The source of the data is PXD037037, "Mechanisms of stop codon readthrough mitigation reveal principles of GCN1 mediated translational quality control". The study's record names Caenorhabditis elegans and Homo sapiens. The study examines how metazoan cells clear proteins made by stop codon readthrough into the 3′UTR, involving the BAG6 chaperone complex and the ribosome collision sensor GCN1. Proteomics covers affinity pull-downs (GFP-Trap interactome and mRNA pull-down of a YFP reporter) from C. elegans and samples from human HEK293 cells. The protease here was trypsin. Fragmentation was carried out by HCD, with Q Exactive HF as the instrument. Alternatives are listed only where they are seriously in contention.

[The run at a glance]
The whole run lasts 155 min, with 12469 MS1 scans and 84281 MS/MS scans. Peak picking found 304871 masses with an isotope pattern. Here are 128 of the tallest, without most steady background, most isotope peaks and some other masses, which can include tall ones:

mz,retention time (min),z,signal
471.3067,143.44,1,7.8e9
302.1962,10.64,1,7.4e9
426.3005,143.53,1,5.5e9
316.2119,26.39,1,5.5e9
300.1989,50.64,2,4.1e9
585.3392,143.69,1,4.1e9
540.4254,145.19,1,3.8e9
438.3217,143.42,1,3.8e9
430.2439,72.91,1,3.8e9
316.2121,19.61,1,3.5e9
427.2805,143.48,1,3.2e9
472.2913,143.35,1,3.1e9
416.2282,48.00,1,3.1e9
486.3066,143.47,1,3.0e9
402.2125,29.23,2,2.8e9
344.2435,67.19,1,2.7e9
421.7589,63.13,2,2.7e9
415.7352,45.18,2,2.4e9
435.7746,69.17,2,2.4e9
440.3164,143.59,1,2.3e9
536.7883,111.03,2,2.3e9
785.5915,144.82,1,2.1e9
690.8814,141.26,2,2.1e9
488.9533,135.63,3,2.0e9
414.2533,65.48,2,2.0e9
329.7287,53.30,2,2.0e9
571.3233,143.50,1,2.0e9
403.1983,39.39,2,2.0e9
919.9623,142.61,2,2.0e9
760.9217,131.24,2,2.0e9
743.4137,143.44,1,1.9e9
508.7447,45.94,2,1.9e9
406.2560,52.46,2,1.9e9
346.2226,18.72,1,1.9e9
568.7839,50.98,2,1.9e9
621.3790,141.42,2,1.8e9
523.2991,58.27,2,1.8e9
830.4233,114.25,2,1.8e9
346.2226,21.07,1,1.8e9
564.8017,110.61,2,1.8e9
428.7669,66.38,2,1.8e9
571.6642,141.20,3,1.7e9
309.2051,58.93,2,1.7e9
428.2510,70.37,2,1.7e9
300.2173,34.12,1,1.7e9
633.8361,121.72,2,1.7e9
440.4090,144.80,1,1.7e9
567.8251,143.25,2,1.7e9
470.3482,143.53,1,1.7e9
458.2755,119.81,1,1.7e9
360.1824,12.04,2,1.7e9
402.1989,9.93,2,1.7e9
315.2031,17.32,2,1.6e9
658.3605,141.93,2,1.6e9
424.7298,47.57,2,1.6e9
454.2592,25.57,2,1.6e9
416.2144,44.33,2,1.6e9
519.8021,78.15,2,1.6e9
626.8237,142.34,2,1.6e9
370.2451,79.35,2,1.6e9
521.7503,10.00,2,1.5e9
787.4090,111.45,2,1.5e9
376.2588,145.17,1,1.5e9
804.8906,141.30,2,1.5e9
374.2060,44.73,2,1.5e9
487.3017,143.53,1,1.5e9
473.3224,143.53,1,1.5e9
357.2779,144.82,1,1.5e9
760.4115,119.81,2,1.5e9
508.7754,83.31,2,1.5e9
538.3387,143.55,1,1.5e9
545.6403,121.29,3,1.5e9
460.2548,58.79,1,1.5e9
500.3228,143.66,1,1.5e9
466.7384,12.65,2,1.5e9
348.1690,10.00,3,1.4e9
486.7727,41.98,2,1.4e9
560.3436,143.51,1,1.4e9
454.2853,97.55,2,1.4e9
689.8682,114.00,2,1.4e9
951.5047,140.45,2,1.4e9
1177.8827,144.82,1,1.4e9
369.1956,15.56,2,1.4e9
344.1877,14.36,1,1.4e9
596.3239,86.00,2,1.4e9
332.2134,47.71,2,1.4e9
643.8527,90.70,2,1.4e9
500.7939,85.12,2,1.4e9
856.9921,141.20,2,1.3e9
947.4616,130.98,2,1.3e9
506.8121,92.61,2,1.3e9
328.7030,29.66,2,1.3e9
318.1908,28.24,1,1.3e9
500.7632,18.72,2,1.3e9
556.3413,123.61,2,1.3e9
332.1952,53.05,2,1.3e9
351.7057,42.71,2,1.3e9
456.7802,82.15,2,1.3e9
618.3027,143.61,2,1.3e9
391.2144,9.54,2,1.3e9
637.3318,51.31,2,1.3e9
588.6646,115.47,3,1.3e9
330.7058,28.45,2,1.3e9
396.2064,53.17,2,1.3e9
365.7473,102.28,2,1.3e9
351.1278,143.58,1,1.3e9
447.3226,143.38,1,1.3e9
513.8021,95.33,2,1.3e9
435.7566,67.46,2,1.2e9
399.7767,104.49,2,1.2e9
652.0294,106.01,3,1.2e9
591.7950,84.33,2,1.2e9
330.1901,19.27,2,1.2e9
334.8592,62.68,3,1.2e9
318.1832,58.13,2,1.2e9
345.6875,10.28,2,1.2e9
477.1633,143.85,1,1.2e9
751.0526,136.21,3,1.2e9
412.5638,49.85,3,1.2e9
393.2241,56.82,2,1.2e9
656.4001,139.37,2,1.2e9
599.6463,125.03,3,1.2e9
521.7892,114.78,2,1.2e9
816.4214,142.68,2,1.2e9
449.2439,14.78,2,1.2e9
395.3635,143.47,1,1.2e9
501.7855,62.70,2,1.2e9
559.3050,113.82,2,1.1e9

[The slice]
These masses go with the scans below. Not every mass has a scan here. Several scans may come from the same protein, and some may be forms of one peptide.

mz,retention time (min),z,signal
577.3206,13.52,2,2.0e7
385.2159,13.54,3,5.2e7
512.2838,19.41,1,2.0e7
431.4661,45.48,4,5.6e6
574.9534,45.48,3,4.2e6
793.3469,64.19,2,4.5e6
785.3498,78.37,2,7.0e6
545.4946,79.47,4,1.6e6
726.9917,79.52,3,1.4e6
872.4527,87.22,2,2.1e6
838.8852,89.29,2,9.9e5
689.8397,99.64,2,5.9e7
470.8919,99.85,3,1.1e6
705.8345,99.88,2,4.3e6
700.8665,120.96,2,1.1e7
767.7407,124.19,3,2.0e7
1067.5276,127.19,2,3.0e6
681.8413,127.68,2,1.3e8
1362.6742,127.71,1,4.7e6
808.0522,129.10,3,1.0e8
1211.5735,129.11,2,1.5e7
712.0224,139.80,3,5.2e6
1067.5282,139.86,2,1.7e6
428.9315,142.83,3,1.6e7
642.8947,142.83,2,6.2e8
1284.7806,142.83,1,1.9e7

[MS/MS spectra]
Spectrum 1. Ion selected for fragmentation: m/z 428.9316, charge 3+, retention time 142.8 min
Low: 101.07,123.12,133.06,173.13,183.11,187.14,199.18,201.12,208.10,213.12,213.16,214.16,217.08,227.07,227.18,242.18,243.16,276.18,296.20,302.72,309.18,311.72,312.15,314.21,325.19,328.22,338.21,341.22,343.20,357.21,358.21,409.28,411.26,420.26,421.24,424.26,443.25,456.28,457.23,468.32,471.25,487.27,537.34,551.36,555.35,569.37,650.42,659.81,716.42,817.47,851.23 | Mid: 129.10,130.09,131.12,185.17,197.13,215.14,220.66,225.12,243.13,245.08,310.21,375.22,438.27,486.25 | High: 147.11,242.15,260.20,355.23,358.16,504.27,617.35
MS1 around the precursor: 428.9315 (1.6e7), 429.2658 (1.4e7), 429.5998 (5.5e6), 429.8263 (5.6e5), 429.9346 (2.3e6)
Suggested sequence: LQIITVIEDLK (confidence 99%)
From: Probable elongation factor 1-beta/1-delta 2 (eef-1B.2, Q9U2H9) (or a close relative)
Fragment annotation: 101.07 is imm(Q); 129.10 is y1-H2O+; 130.09 is y1-NH3+; 147.11 is y1+; 173.13 is int. TV-CO; 183.11 is int. TV-H2O; 185.17 is int. VI-CO; 187.14 is int. IT-CO; 197.13 is int. IT-H2O; 199.18 is int. II-CO; 201.12 is int. TV; 213.16 is int. VI; 214.16 is a2+; 215.14 is int. IT; 217.08 is int. ED-CO; 225.12 is b2-NH3+; 227.07 is int. ED-H2O; 227.18 is int. II; 242.15 is b2+; 242.18 is y2-H2O+; 245.08 is int. ED; 260.20 is y2+; 296.20 is int. ITV-H2O; 309.18 is y5++; 310.21 is int. IIT-H2O; 314.21 is int. ITV; 328.22 is int. IIT; 338.21 is b3-NH3+; 355.23 is b3+; 357.21 is y3-H2O+; 358.16 is int. IED; 375.22 is y3+; 443.25 is int. TVIE; 456.28 is int. QIIT; 457.23 is int. VIED; 468.32 is b4+; 471.25 is int. IEDL; 486.25 is y4-H2O+; 504.27 is y4+; 551.36 is b5-H2O+; 569.37 is b5+; 617.35 is y5+; 650.42 is b6-H2O+; 716.42 is y6+; 817.47 is y7+

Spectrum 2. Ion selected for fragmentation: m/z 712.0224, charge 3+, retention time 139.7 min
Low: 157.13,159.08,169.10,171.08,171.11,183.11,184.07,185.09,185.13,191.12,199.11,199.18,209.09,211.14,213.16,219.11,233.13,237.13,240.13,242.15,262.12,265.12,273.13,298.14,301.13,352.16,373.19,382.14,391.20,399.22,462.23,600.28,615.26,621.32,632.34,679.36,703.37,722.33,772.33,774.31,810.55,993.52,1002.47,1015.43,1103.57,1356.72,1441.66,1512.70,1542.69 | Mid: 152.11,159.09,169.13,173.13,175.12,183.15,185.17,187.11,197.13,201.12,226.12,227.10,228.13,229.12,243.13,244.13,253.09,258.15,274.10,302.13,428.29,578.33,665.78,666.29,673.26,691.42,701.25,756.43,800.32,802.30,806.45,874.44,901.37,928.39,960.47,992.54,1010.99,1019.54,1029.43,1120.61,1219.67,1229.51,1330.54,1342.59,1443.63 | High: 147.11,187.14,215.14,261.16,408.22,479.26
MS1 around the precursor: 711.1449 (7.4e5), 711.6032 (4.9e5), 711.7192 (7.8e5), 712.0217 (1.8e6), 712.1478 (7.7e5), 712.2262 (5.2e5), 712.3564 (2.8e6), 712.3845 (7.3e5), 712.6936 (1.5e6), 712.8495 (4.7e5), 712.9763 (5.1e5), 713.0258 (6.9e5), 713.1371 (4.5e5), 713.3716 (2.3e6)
Suggested sequence: ITGDFEDHVQSVDIVAFNK (confidence 99%)
From: Probable elongation factor 1-beta/1-delta 2 (eef-1B.2, Q9U2H9) (or a close relative)
Fragment annotation: 147.11 is y1+; 159.08 is int. TG; 169.10 is int. SV-H2O; 171.11 is int. VA; 185.17 is int. IV-CO; 187.11 is int. SV; 187.14 is a2+; 191.12 is int. AF-CO; 197.13 is b2-H2O+; 201.12 is int. DI-CO; 213.16 is int. IV; 215.14 is b2+; 219.11 is int. AF; 228.13 is int. VQ; 229.12 is int. DI; 237.13 is int. HV; 240.13 is y4++; 244.13 is y2-NH3+; 253.09 is int. DH; 261.16 is y2+; 262.12 is int. FN; 274.10 is int. TGD; 302.13 is int. SVD; 352.16 is int. DHV; 382.14 is int. EDH; 391.20 is y3-NH3+; 399.22 is int. DIVA; 408.22 is y3+; 462.23 is y4-NH3+; 479.26 is y4+; 578.33 is y5+; 691.42 is y6+; 722.33 is b13++; 806.45 is y7+; 874.44 is y15++; 960.47 is y17++; 992.54 is y9+; 1002.47 is y18-NH3++; 1010.99 is y18++; 1103.57 is y10-NH3+; 1120.61 is y10+; 1219.67 is y11+; 1356.72 is y12+; 1443.63 is b13+

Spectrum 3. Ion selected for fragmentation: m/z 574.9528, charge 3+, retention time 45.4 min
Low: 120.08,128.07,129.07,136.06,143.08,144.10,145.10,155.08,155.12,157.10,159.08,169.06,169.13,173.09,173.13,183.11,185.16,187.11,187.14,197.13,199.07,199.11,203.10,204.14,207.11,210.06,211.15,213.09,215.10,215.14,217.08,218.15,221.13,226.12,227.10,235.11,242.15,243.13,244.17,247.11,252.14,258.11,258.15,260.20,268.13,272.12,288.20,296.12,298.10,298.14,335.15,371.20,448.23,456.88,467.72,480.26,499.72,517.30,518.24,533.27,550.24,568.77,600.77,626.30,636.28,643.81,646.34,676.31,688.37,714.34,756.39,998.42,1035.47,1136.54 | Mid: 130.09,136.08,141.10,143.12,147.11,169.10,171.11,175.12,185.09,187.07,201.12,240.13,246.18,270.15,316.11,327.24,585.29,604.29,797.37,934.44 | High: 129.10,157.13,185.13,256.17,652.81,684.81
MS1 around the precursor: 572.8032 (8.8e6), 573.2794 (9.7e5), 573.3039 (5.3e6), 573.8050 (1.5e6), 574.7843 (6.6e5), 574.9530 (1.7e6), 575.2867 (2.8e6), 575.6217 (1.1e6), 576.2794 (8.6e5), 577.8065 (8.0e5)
Suggested sequence: LAAVPATTHM[Oxidation]EHLC[Carbamidomethyl]R (confidence 99%)
From: Pyruvate kinase (pyk-1, B7WNA0)
Fragment annotation: 157.13 is a2+; 175.12 is y1+; 185.13 is b2+; 242.15 is int. AAV; 252.14 is int. PAT-H2O; 256.17 is b3+; 270.15 is int. PAT; 335.15 is y2+; 371.20 is int. PATT; 448.23 is y3+; 467.72 is y7-CH4SO++; 499.72 is y7++; 518.24 is y8-CH4SO++; 550.24 is y8++; 568.77 is y9-CH4SO++; 585.29 is y4+; 600.77 is y9++; 604.29 is y10-CH4SO++; 636.28 is y10++; 652.81 is y11-CH4SO++; 684.81 is y11++; 714.34 is y5+; 998.42 is y7+

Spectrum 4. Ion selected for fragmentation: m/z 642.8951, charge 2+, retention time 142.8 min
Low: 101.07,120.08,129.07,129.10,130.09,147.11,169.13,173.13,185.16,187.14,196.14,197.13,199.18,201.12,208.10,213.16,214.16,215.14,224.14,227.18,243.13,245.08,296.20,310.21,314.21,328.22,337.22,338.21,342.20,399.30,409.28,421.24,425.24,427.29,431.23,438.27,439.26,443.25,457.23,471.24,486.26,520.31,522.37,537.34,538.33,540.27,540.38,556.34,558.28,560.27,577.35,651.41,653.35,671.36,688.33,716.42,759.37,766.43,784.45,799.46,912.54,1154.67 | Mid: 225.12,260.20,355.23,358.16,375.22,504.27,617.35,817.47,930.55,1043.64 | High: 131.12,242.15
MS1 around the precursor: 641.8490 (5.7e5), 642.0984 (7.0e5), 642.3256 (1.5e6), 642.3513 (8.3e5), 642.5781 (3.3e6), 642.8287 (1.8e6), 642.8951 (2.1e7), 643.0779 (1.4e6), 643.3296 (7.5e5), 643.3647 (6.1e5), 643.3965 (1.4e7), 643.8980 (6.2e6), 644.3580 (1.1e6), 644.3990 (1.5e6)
Same neutral mass as scan 1, at another charge and at about the same time. Shared peaks include that scan's b3+, y1+, y2+, y3+, y4+, y5+, y6+ and y7+.
Suggested sequence: LQIITVIEDLK (confidence 99%)
From: Probable elongation factor 1-beta/1-delta 2 (eef-1B.2, Q9U2H9) (or a close relative)
Fragment annotation: 101.07 is imm(Q); 129.10 is y1-H2O+; 130.09 is y1-NH3+; 147.11 is y1+; 173.13 is int. TV-CO; 185.16 is int. VI-CO; 187.14 is int. IT-CO; 197.13 is int. IT-H2O; 199.18 is int. II-CO; 201.12 is int. TV; 213.16 is int. VI; 214.16 is a2+; 215.14 is int. IT; 224.14 is b2-H2O+; 225.12 is b2-NH3+; 227.18 is int. II; 242.15 is b2+; 243.13 is int. IE; 245.08 is int. ED; 260.20 is y2+; 296.20 is int. ITV-H2O; 310.21 is int. IIT-H2O; 314.21 is int. ITV; 328.22 is int. IIT; 337.22 is b3-H2O+; 338.21 is b3-NH3+; 342.20 is int. VIE; 355.23 is b3+; 358.16 is int. IED; 375.22 is y3+; 427.29 is int. IITV; 443.25 is int. TVIE; 457.23 is int. VIED; 471.24 is int. IEDL; 486.26 is y4-H2O+; 504.27 is y4+; 617.35 is y5+; 651.41 is b6-NH3+; 716.42 is y6+; 799.46 is y7-H2O+; 817.47 is y7+; 912.54 is y8-H2O+; 930.55 is y8+; 1043.64 is y9+; 1154.67 is y10-NH3+

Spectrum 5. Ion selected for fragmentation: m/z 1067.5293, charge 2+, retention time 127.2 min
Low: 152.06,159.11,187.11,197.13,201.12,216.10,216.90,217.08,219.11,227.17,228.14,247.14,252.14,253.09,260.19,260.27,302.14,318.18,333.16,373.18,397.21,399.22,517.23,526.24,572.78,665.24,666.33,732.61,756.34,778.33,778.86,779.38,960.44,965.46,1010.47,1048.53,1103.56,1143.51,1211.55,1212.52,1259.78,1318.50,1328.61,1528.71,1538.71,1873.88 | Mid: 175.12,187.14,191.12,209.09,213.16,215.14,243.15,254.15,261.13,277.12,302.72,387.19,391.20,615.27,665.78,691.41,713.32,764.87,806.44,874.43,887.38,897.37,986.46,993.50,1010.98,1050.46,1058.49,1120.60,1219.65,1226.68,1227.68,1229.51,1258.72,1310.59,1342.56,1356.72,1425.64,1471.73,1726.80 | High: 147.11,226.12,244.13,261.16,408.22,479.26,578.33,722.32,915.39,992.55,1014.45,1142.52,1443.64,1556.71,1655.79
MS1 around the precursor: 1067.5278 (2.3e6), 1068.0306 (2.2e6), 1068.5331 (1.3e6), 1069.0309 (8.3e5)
The same neutral mass as scan 2, at another charge, but 13 min earlier. Recurring here: scan 2's y7+, y9+, y10+, y11+, y12+, y15++, y17++ and y18++.
Suggested sequence: ITGDFEDHVQSVDIVAFNK (confidence 99%)
From: Probable elongation factor 1-beta/1-delta 2 (eef-1B.2, Q9U2H9) (or a close relative)
Fragment annotation: 147.11 is y1+; 159.11 is int. SV-CO; 187.11 is int. SV; 187.14 is a2+; 191.12 is int. AF-CO; 197.13 is b2-H2O+; 213.16 is int. IV; 215.14 is b2+; 216.10 is int. QS; 219.11 is int. AF; 228.14 is int. VQ; 243.15 is y2-H2O+; 244.13 is y2-NH3+; 253.09 is int. DH; 254.15 is b3-H2O+; 261.16 is y2+; 277.12 is int. FE; 302.14 is int. SVD; 333.16 is int. AFN; 387.19 is b4+; 391.20 is y3-NH3+; 399.22 is int. DIVA; 408.22 is y3+; 479.26 is y4+; 578.33 is y5+; 615.27 is b11++; 691.41 is y6+; 713.32 is b13-H2O++; 722.32 is b13++; 778.33 is b7+; 778.86 is b14++; 806.44 is y7+; 874.43 is y15++; 887.38 is a8+; 897.37 is b8-H2O+; 915.39 is b8+; 960.44 is y17++; 986.46 is a9+; 992.55 is y9+; 1010.98 is y18++; 1014.45 is b9+; 1103.56 is y10-NH3+; 1120.60 is y10+; 1142.52 is b10+; 1211.55 is b11-H2O+; 1212.52 is b11-NH3+; 1219.65 is y11+; 1310.59 is b12-H2O+; 1328.61 is b12+; 1356.72 is y12+; 1425.64 is b13-H2O+; 1443.64 is b13+; 1471.73 is y13+; 1538.71 is b14-H2O+; 1556.71 is b14+; 1655.79 is b15+; 1726.80 is b16+; 1873.88 is b17+

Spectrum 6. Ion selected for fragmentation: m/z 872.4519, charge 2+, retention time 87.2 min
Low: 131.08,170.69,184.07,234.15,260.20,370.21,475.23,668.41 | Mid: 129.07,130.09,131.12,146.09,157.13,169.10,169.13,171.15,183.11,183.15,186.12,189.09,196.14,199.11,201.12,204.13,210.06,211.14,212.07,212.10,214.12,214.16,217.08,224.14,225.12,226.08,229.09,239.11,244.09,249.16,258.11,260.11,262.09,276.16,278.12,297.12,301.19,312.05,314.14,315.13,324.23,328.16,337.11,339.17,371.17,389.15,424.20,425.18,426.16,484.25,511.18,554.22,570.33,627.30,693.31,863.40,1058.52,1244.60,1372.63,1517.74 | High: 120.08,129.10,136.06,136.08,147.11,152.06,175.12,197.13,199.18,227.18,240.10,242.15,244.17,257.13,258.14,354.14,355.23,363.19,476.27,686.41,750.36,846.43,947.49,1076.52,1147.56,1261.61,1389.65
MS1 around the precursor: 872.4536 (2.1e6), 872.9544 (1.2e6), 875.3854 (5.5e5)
Suggested sequence: ILQQNAETC[Carbamidomethyl]PILSEK (confidence 99%)
From: Protein phosphatase fem-2 (fem-2, P49594)
Fragment annotation: 129.10 is y1-H2O+; 130.09 is y1-NH3+; 147.11 is y1+; 199.18 is a2+; 227.18 is b2+; 258.14 is y2-H2O+; 276.16 is y2+; 297.12 is int. NAE-H2O; 314.14 is int. QNA; 315.13 is int. NAE; 355.23 is b3+; 363.19 is y3+; 370.21 is int. LQQ; 371.17 is int. C[Carbamidomethyl]PI; 476.27 is y4+; 484.25 is int. C[Carbamidomethyl]PIL; 668.41 is y6-H2O+; 686.41 is y6+; 750.36 is y13-H2O++; 846.43 is y7+; 947.49 is y8+; 1058.52 is y9-H2O+; 1076.52 is y9+; 1147.56 is y10+; 1244.60 is y11-NH3+; 1261.61 is y11+; 1372.63 is y12-NH3+; 1389.65 is y12+; 1517.74 is y13+

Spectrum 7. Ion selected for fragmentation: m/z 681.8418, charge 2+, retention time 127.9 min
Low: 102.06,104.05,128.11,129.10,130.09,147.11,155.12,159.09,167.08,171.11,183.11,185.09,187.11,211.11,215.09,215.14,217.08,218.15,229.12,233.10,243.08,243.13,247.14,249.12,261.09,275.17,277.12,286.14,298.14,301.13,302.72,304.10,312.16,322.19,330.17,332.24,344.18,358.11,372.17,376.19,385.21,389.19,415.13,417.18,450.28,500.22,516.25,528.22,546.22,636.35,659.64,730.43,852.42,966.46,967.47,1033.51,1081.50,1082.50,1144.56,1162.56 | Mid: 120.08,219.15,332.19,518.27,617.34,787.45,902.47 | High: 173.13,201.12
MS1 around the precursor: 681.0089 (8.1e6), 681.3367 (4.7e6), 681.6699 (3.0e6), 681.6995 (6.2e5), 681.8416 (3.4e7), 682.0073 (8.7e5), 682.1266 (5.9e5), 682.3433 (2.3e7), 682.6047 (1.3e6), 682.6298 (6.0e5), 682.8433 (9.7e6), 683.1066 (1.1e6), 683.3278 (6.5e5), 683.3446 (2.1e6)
Suggested sequence: SIEMDGLVWGGAK (confidence 99%)
From: Probable elongation factor 1-beta/1-delta 2 (eef-1B.2, Q9U2H9) (or a close relative)
Fragment annotation: 102.06 is imm(E); 104.05 is imm(M); 129.10 is y1-H2O+; 130.09 is y1-NH3+; 147.11 is y1+; 159.09 is imm(W); 171.11 is int. GL; 173.13 is a2+; 183.11 is b2-H2O+; 201.12 is b2+; 215.14 is int. IE-CO; 218.15 is y2+; 233.10 is int. EM-CO; 243.08 is int. EM-H2O; 243.13 is int. IE; 261.09 is int. EM; 275.17 is y3+; 286.14 is int. DGL; 301.13 is int. WGG; 304.10 is int. MDG; 312.16 is b3-H2O+; 330.17 is b3+; 332.19 is y4+; 372.17 is int. WGGA; 385.21 is int. DGLV; 417.18 is int. MDGL; 518.27 is y5+; 617.34 is y6+; 730.43 is y7+; 787.45 is y8+; 902.47 is y9+; 1033.51 is y10+; 1162.56 is y11+
Further peaks fit a co-eluting peptide: VFEVSLGDLNNSEADFRK (3+, m/z 680.67): 247.14 is b2+; 376.19 is b3+; 450.28 is y3+; 636.35 is y5+; 852.42 is y7+; 966.46 is y8+

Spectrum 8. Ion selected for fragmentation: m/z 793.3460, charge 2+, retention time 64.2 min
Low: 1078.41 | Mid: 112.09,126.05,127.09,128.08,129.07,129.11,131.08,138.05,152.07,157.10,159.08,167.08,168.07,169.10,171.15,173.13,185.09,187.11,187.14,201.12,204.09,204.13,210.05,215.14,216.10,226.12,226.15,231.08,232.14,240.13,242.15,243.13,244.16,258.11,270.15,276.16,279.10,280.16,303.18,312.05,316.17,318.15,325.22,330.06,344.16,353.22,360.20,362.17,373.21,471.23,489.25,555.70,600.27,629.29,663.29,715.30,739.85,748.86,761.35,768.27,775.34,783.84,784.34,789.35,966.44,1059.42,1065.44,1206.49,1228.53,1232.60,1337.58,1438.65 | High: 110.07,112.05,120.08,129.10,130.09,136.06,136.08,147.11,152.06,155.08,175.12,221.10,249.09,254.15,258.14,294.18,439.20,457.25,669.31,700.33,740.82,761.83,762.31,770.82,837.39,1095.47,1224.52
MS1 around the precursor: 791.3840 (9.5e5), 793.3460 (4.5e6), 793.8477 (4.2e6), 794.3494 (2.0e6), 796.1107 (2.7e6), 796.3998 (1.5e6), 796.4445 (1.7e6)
Suggested sequence: M[Oxidation]TIEEEHAGDYFK (confidence 99%)
From: Pyruvate kinase (pyk-1, B7WNA0)
Fragment annotation: 110.07 is imm(H); 120.08 is imm(F); 129.10 is y1-H2O+; 130.09 is y1-NH3+; 136.08 is imm(Y); 147.11 is y1+; 185.09 is b2-CH4SO+; 221.10 is a2+; 231.08 is b2-H2O+; 249.09 is b2+; 294.18 is y2+; 344.16 is b3-H2O+; 362.17 is b3+; 457.25 is y3+; 629.29 is y5+; 669.31 is y11++; 700.33 is y6+; 784.34 is p-H2O++; 837.39 is y7+; 966.44 is y8+; 1095.47 is y9+; 1206.49 is y10-H2O+; 1224.52 is y10+; 1337.58 is y11+; 1438.65 is y12+

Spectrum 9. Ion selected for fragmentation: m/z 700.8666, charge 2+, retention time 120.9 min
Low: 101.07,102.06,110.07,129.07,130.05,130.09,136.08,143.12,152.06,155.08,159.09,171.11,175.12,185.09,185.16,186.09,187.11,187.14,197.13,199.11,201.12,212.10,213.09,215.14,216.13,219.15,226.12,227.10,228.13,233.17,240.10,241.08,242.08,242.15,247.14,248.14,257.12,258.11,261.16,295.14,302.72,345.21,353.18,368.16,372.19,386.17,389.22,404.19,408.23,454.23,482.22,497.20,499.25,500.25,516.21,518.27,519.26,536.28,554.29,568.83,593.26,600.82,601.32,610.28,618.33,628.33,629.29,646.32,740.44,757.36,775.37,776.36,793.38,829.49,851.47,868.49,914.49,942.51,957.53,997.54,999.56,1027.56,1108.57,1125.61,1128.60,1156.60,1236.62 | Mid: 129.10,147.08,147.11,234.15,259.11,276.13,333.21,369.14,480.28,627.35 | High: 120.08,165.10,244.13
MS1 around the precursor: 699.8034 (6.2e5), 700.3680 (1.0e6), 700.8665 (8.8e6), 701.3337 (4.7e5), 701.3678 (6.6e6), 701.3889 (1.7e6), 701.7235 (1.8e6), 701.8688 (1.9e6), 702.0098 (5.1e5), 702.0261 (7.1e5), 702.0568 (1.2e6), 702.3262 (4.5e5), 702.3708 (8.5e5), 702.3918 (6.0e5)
Suggested sequence: FQQEQLFFVSK (confidence 99%)
From: Uncharacterized protein (CELE_R04D3.3, Q21713)
Fragment annotation: 101.07 is imm(Q); 102.06 is imm(E); 120.08 is imm(F); 129.10 is y1-H2O+; 130.09 is y1-NH3+; 147.11 is y1+; 187.11 is int. VS; 216.13 is y2-H2O+; 219.15 is int. FV-CO; 233.17 is int. LF-CO; 234.15 is y2+; 240.10 is int. QE-H2O; 242.15 is int. QL; 247.14 is int. FV; 248.14 is a2+; 257.12 is int. QQ; 258.11 is int. QE; 259.11 is b2-NH3+; 261.16 is int. LF; 276.13 is b2+; 295.14 is int. FF; 333.21 is y3+; 368.16 is int. QQE-H2O; 386.17 is int. QQE; 389.22 is int. QLF; 404.19 is b3+; 408.23 is int. LFF; 480.28 is y4+; 499.25 is int. QEQL; 516.21 is b4-NH3+; 518.27 is int. EQLF; 554.29 is y9-H2O++; 618.33 is y10-H2O++; 627.35 is y5+; 740.44 is y6+; 757.36 is b6-NH3+; 851.47 is y7-NH3+; 868.49 is y7+; 997.54 is y8+; 1108.57 is y9-NH3+; 1125.61 is y9+

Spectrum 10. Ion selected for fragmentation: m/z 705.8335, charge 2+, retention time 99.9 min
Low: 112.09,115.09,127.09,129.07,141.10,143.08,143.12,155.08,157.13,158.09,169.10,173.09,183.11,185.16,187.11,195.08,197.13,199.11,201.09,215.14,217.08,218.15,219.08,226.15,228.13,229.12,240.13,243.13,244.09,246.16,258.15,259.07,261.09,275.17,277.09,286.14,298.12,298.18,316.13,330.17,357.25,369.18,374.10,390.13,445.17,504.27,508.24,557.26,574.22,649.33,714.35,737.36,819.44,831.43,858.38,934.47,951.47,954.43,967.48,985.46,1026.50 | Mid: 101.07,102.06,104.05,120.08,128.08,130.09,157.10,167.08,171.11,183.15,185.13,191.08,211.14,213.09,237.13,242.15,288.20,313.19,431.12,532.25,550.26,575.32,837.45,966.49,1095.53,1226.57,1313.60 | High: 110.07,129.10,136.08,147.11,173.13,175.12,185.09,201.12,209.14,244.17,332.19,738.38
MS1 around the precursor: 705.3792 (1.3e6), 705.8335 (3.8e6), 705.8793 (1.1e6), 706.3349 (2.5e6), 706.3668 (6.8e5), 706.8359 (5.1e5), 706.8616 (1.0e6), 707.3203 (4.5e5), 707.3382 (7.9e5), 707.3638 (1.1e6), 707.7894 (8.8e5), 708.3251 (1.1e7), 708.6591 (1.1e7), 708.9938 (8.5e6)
Compared with scan 7, this peptide measures about 47.98 Da heavier. Recurring here: that scan's b2+, b3+, y1+, y2+, y3+ and y4+.
Suggested sequence: SIEM[Oxidation]DGLVW[Dioxidation]GGAK (confidence 90%)
From: Probable elongation factor 1-beta/1-delta 2 (eef-1B.2, Q9U2H9) (or a close relative)
Fragment annotation: 102.06 is imm(E); 104.05 is imm(M); 129.10 is y1-H2O+; 130.09 is y1-NH3+; 147.11 is y1+; 173.13 is a2+; 183.11 is b2-H2O+; 201.12 is b2+; 218.15 is y2+; 258.15 is y3-NH3+; 275.17 is y3+; 286.14 is int. DGL; 330.17 is b3+; 332.19 is y4+; 532.25 is y10-H2O++; 550.26 is y5+; 574.22 is b5-H2O+; 649.33 is y6+; 819.44 is y8+; 934.47 is y9+

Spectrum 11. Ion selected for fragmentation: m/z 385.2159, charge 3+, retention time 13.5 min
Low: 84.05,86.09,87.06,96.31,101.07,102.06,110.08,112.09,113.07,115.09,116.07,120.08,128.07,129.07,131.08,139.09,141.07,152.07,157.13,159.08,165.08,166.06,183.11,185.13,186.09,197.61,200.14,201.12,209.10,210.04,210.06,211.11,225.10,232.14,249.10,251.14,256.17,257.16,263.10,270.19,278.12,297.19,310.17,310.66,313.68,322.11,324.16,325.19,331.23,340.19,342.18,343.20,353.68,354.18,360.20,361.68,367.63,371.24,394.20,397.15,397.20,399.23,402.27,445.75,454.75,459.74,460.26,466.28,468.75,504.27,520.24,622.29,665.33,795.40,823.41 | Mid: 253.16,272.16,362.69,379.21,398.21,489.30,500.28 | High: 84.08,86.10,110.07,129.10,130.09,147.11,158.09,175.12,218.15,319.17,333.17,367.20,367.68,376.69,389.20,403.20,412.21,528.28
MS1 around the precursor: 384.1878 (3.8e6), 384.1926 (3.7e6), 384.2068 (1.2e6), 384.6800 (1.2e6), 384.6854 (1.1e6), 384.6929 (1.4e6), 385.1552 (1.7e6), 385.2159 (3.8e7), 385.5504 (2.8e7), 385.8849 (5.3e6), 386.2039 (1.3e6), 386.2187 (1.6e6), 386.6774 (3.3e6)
Suggested sequence: LREEHSALAK (confidence 99%)
From: Probable elongation factor 1-beta/1-delta 2 (eef-1B.2, Q9U2H9)
Fragment annotation: 84.05 is imm(E-H2O); 84.08 is imm(K-NH3); 86.10 is imm(L/I); 102.06 is imm(E); 110.07 is imm(H); 112.09 is imm(R-NH3); 129.10 is y1-H2O+; 130.09 is y1-NH3+; 131.08 is int. SA-CO; 141.07 is int. SA-H2O; 147.11 is y1+; 157.13 is int. AL-CO; 159.08 is int. SA; 185.13 is int. AL; 200.14 is y2-H2O+; 201.12 is y2-NH3+; 218.15 is y2+; 225.10 is int. HS; 253.16 is b2-NH3+; 256.17 is int. ALA; 270.19 is b2+; 272.16 is int. SAL; 313.68 is y6++; 324.16 is b5-H2O++; 331.23 is y3+; 333.17 is b5++; 343.20 is int. SALA; 367.68 is b6-H2O++; 371.24 is a3+; 376.69 is b6++; 379.21 is p-H2O+++; 399.23 is b3+; 402.27 is y4+; 403.20 is b7-H2O++; 412.21 is b7++; 459.74 is b8-H2O++; 468.75 is b8++; 489.30 is y5+; 500.28 is a4+; 504.27 is b9++; 528.28 is b4+; 665.33 is b5+; 823.41 is b7+

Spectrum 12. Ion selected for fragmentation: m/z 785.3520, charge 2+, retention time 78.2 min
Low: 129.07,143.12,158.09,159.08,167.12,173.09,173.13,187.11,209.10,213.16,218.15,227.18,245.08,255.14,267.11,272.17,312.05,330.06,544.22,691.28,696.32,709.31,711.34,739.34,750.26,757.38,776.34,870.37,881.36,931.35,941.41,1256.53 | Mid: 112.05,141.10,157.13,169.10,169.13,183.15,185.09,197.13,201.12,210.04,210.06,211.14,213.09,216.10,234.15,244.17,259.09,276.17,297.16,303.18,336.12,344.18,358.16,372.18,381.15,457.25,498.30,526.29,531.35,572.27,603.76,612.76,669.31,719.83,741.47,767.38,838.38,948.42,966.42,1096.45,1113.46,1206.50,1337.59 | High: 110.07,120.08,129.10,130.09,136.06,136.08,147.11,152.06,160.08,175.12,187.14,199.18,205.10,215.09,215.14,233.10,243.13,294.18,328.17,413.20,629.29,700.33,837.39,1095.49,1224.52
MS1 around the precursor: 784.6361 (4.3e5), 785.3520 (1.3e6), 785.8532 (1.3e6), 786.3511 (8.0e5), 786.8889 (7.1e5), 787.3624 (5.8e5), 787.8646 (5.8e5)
Compared with scan 8, the neutral mass is about 15.99 Da lighter. Shared peaks include scan 8's y5+, y6+, y7+, y8+, y9+, y10+, y11+ and y11++. Moved by the same mass: scan 8's b2+ to 233.10.
Suggested sequence: MTIEEEHAGDYFK (confidence 99%)
From: Pyruvate kinase (pyk-1, B7WNA0)
Fragment annotation: 110.07 is imm(H); 120.08 is imm(F); 129.07 is int. AG; 129.10 is y1-H2O+; 130.09 is y1-NH3+; 136.08 is imm(Y); 147.11 is y1+; 187.14 is int. TI-CO; 197.13 is int. TI-H2O; 205.10 is a2+; 209.10 is int. HA; 215.09 is b2-H2O+; 215.14 is int. TI; 233.10 is b2+; 243.13 is int. IE; 259.09 is int. EE; 294.18 is y2+; 328.17 is b3-H2O+; 336.12 is int. GDY; 344.18 is int. TIE; 372.18 is int. IEE; 381.15 is int. HAGD; 457.25 is y3+; 572.27 is y4+; 603.76 is y10-H2O++; 612.76 is y10++; 629.29 is y5+; 669.31 is y11++; 700.33 is y6+; 719.83 is y12++; 776.34 is p-H2O++; 837.39 is y7+; 870.37 is b7+; 941.41 is b8+; 948.42 is y8-H2O+; 966.42 is y8+; 1095.49 is y9+; 1113.46 is b10+; 1206.50 is y10-H2O+; 1224.52 is y10+; 1337.59 is y11+

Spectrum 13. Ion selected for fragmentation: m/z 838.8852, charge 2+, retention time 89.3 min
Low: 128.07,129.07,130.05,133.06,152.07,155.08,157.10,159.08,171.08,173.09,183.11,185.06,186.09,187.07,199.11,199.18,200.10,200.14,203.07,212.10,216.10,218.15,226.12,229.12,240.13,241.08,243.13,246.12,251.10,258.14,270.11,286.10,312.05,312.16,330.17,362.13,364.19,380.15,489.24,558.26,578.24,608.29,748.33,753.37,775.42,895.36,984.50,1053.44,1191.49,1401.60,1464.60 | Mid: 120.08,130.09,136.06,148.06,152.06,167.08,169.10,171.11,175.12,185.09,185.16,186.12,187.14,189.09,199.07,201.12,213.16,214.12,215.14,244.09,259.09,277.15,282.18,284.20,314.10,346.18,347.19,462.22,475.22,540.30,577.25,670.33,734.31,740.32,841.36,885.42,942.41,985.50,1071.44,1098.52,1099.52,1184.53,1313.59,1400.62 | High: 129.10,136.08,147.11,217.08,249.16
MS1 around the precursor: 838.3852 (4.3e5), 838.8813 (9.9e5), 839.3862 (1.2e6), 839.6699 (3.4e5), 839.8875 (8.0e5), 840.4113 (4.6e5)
Suggested sequence: LYSELETTYDDAEK (confidence 99%)
From: C-type lectin domain-containing protein (clec-153, Q19315)
Fragment annotation: 129.10 is y1-H2O+; 130.09 is y1-NH3+; 136.08 is imm(Y); 147.11 is y1+; 249.16 is a2+; 258.14 is y2-H2O+; 277.15 is b2+; 330.17 is y3-NH3+; 346.18 is b3-H2O+; 347.19 is y3+; 362.13 is int. YSE-H2O; 364.19 is b3+; 380.15 is int. YSE; 462.22 is y4+; 475.22 is b4-H2O+; 577.25 is y5+; 740.32 is y6+; 841.36 is y7+; 942.41 is y8+; 1053.44 is y9-H2O+; 1071.44 is y9+; 1184.53 is y10+; 1313.59 is y11+; 1400.62 is y12+; 1401.60 is b12+

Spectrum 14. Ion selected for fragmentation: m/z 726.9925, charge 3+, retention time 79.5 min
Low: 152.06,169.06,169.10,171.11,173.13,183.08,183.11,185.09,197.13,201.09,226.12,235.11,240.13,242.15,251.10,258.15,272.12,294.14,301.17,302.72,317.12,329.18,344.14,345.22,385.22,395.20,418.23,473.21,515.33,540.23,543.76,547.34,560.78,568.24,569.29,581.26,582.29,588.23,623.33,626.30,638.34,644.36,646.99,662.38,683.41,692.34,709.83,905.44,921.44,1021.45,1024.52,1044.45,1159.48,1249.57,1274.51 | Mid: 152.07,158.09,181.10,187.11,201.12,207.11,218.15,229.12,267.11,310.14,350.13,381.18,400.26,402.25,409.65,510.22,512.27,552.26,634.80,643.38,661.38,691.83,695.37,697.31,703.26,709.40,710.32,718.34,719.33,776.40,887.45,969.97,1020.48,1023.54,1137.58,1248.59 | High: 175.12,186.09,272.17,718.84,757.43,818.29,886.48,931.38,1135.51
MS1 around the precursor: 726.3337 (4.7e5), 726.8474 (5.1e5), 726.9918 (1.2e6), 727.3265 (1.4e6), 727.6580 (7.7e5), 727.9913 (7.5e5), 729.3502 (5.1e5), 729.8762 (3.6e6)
Suggested sequence: SRNDDDDILDDEDNFKPR (confidence 99%)
From: Uncharacterized protein (CELE_R04D3.3, Q21713)
Fragment annotation: 158.09 is y1-NH3+; 175.12 is y1+; 272.17 is y2+; 344.14 is int. DDI; 400.26 is y3+; 409.65 is b7++; 473.21 is b4+; 547.34 is y4+; 588.23 is b5+; 644.36 is y5-NH3+; 661.38 is y5+; 703.26 is b6+; 776.40 is y6+; 818.29 is b7+; 887.45 is y7-H2O+; 905.44 is y7+; 931.38 is b8+; 1020.48 is y8+; 1044.45 is b9+; 1135.51 is y9+; 1159.48 is b10+; 1248.59 is y10+; 1274.51 is b11+

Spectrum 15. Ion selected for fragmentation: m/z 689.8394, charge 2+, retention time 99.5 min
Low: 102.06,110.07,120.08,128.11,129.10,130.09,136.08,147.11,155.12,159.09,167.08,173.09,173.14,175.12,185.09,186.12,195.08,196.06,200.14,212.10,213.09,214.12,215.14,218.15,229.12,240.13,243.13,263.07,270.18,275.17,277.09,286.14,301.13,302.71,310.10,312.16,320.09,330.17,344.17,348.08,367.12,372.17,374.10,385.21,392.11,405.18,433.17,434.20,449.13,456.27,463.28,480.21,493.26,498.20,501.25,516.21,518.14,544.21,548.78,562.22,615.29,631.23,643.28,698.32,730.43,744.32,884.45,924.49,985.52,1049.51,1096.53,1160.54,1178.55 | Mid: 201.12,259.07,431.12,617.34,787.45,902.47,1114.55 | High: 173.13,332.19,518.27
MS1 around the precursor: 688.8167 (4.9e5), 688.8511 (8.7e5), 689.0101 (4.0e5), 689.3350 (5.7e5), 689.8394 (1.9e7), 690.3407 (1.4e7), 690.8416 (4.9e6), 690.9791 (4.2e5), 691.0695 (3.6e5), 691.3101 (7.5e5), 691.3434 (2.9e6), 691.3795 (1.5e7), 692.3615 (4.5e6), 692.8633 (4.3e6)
Compared with scan 7, the neutral mass is about 16.00 Da heavier. Recurring here: scan 7's y2+, y3+, y4+, y5+, y6+, y7+, y8+ and y9+. Shifted by that mass: that scan's y10+ to 1049.51, y11+ to 1178.55.
Suggested sequence: SIEM[Oxidation]DGLVWGGAK (confidence 99%)
From: Probable elongation factor 1-beta/1-delta 2 (eef-1B.2, Q9U2H9) (or a close relative)
Fragment annotation: 102.06 is imm(E); 129.10 is y1-H2O+; 130.09 is y1-NH3+; 147.11 is y1+; 159.09 is imm(W); 173.13 is a2+; 200.14 is y2-H2O+; 201.12 is b2+; 215.14 is int. IE-CO; 218.15 is y2+; 243.13 is int. IE; 259.07 is int. EM[Oxidation]-H2O; 263.07 is int. M[Oxidation]D; 270.18 is int. GLV; 275.17 is y3+; 277.09 is int. EM[Oxidation]; 286.14 is int. DGL; 301.13 is int. WGG; 312.16 is b3-H2O+; 320.09 is int. M[Oxidation]DG; 330.17 is b3+; 332.19 is y4+; 372.17 is int. WGGA; 374.10 is int. EM[Oxidation]D-H2O; 385.21 is int. DGLV; 392.11 is int. EM[Oxidation]D; 433.17 is int. M[Oxidation]DGL; 449.13 is int. EM[Oxidation]DG; 518.27 is y5+; 617.34 is y6+; 730.43 is y7+; 744.32 is b7-H2O+; 787.45 is y8+; 902.47 is y9+; 985.52 is y10-CH4SO+; 1049.51 is y10+; 1114.55 is y11-CH4SO+; 1160.54 is y11-H2O+; 1178.55 is y11+

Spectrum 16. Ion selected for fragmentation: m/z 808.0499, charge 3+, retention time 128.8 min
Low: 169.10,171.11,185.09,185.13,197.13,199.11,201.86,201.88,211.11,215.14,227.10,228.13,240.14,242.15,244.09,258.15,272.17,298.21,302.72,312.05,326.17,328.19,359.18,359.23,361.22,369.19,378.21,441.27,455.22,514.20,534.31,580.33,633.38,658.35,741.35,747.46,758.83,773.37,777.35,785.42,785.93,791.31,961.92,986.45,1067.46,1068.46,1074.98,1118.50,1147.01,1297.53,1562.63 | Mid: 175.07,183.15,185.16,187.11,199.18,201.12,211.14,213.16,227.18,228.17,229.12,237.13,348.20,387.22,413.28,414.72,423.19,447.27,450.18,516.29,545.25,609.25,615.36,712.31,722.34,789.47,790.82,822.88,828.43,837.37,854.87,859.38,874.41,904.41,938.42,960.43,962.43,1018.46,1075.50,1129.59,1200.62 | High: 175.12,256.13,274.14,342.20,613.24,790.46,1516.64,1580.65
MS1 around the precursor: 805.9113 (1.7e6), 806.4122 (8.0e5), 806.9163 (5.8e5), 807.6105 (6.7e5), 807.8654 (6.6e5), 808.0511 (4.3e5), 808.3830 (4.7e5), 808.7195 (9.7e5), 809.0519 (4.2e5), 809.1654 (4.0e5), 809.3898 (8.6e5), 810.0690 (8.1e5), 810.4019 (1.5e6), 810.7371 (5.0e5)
Suggested sequence: SSVILDVKPWDDETDLGEM[Oxidation]EK (confidence 99%)
From: Probable elongation factor 1-beta/1-delta 2 (eef-1B.2, Q9U2H9) (or a close relative)
Fragment annotation: 175.07 is b2+; 256.13 is b3-H2O+; 258.15 is y2-H2O+; 274.14 is b3+; 328.19 is int. LDV; 342.20 is int. ILD; 359.23 is a4+; 387.22 is b4+; 413.28 is int. SVIL; 423.19 is y3+; 441.27 is int. VILD; 514.20 is int. PWDD; 545.25 is y5-CH4SO+; 609.25 is y5+; 722.34 is y6+; 758.83 is y13-CH4SO++; 773.37 is y7-CH4SO+; 790.82 is y13++; 822.88 is y14-CH4SO++; 837.37 is y7+; 854.87 is y14++; 874.41 is y8-CH4SO+; 904.41 is y15++; 938.42 is y8+; 961.92 is y16++; 962.43 is y16++ isotope; 1018.46 is y17++; 1067.46 is y9+; 1068.46 is y9+ isotope; 1516.64 is y13-CH4SO+; 1562.63 is y13-H2O+; 1580.65 is y13+

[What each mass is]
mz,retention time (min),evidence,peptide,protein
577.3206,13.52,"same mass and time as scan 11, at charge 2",LREEHSALAK,eef-1B.2
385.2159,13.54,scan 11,LREEHSALAK,eef-1B.2
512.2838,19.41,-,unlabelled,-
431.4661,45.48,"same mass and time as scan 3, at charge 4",LAAVPATTHM[Oxidation]EHLC[Carbamidomethyl]R,pyk-1
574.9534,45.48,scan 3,LAAVPATTHM[Oxidation]EHLC[Carbamidomethyl]R,pyk-1
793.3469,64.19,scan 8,M[Oxidation]TIEEEHAGDYFK,pyk-1
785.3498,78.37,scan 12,MTIEEEHAGDYFK,pyk-1
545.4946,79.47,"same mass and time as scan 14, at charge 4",SRNDDDDILDDEDNFKPR,Uncharacterized protein (Q21713)
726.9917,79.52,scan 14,SRNDDDDILDDEDNFKPR,Uncharacterized protein (Q21713)
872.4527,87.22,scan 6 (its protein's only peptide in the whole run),ILQQNAETC[Carbamidomethyl]PILSEK,fem-2 (rests on one peptide)
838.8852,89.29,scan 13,LYSELETTYDDAEK,clec-153
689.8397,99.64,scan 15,SIEM[Oxidation]DGLVWGGAK,eef-1B.2 (or a close relative)
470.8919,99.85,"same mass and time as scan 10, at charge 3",SIEM[Oxidation]DGLVW[Dioxidation]GGAK,eef-1B.2 (or a close relative)
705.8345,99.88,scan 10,SIEM[Oxidation]DGLVW[Dioxidation]GGAK,eef-1B.2 (or a close relative)
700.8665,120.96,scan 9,FQQEQLFFVSK,Uncharacterized protein (Q21713)
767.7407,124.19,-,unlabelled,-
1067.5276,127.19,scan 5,ITGDFEDHVQSVDIVAFNK,eef-1B.2 (or a close relative)
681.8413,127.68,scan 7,SIEMDGLVWGGAK,eef-1B.2 (or a close relative)
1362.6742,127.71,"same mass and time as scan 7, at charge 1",SIEMDGLVWGGAK,eef-1B.2 (or a close relative)
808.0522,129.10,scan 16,SSVILDVKPWDDETDLGEM[Oxidation]EK,eef-1B.2 (or a close relative)
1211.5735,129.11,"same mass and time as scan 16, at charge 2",SSVILDVKPWDDETDLGEM[Oxidation]EK,eef-1B.2 (or a close relative)
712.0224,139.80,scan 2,ITGDFEDHVQSVDIVAFNK,eef-1B.2 (or a close relative)
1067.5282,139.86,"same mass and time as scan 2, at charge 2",ITGDFEDHVQSVDIVAFNK,eef-1B.2 (or a close relative)
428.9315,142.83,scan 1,LQIITVIEDLK,eef-1B.2 (or a close relative)
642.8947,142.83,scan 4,LQIITVIEDLK,eef-1B.2 (or a close relative)
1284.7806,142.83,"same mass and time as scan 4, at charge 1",LQIITVIEDLK,eef-1B.2 (or a close relative)

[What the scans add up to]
- Scans 1, 2, 4, 5, 7, 10, 11, 15 and 16: 5 peptides of Probable elongation factor 1-beta/1-delta 2 (eef-1B.2, Q9U2H9). These scans cover residues 82-91, 177-197, 201-213, 224-234 and 244-262 of its 263 residues. 4 of the peptides could also come from a close relative.
- Scans 3, 8 and 12: 2 peptides of Pyruvate kinase (pyk-1, B7WNA0). These scans cover residues 387-399 and 404-418 of its 913 residues.
- Scans 9 and 14: 2 peptides of Uncharacterized protein (CELE_R04D3.3, Q21713). These scans cover residues 135-145 and 305-322 of its 430 residues.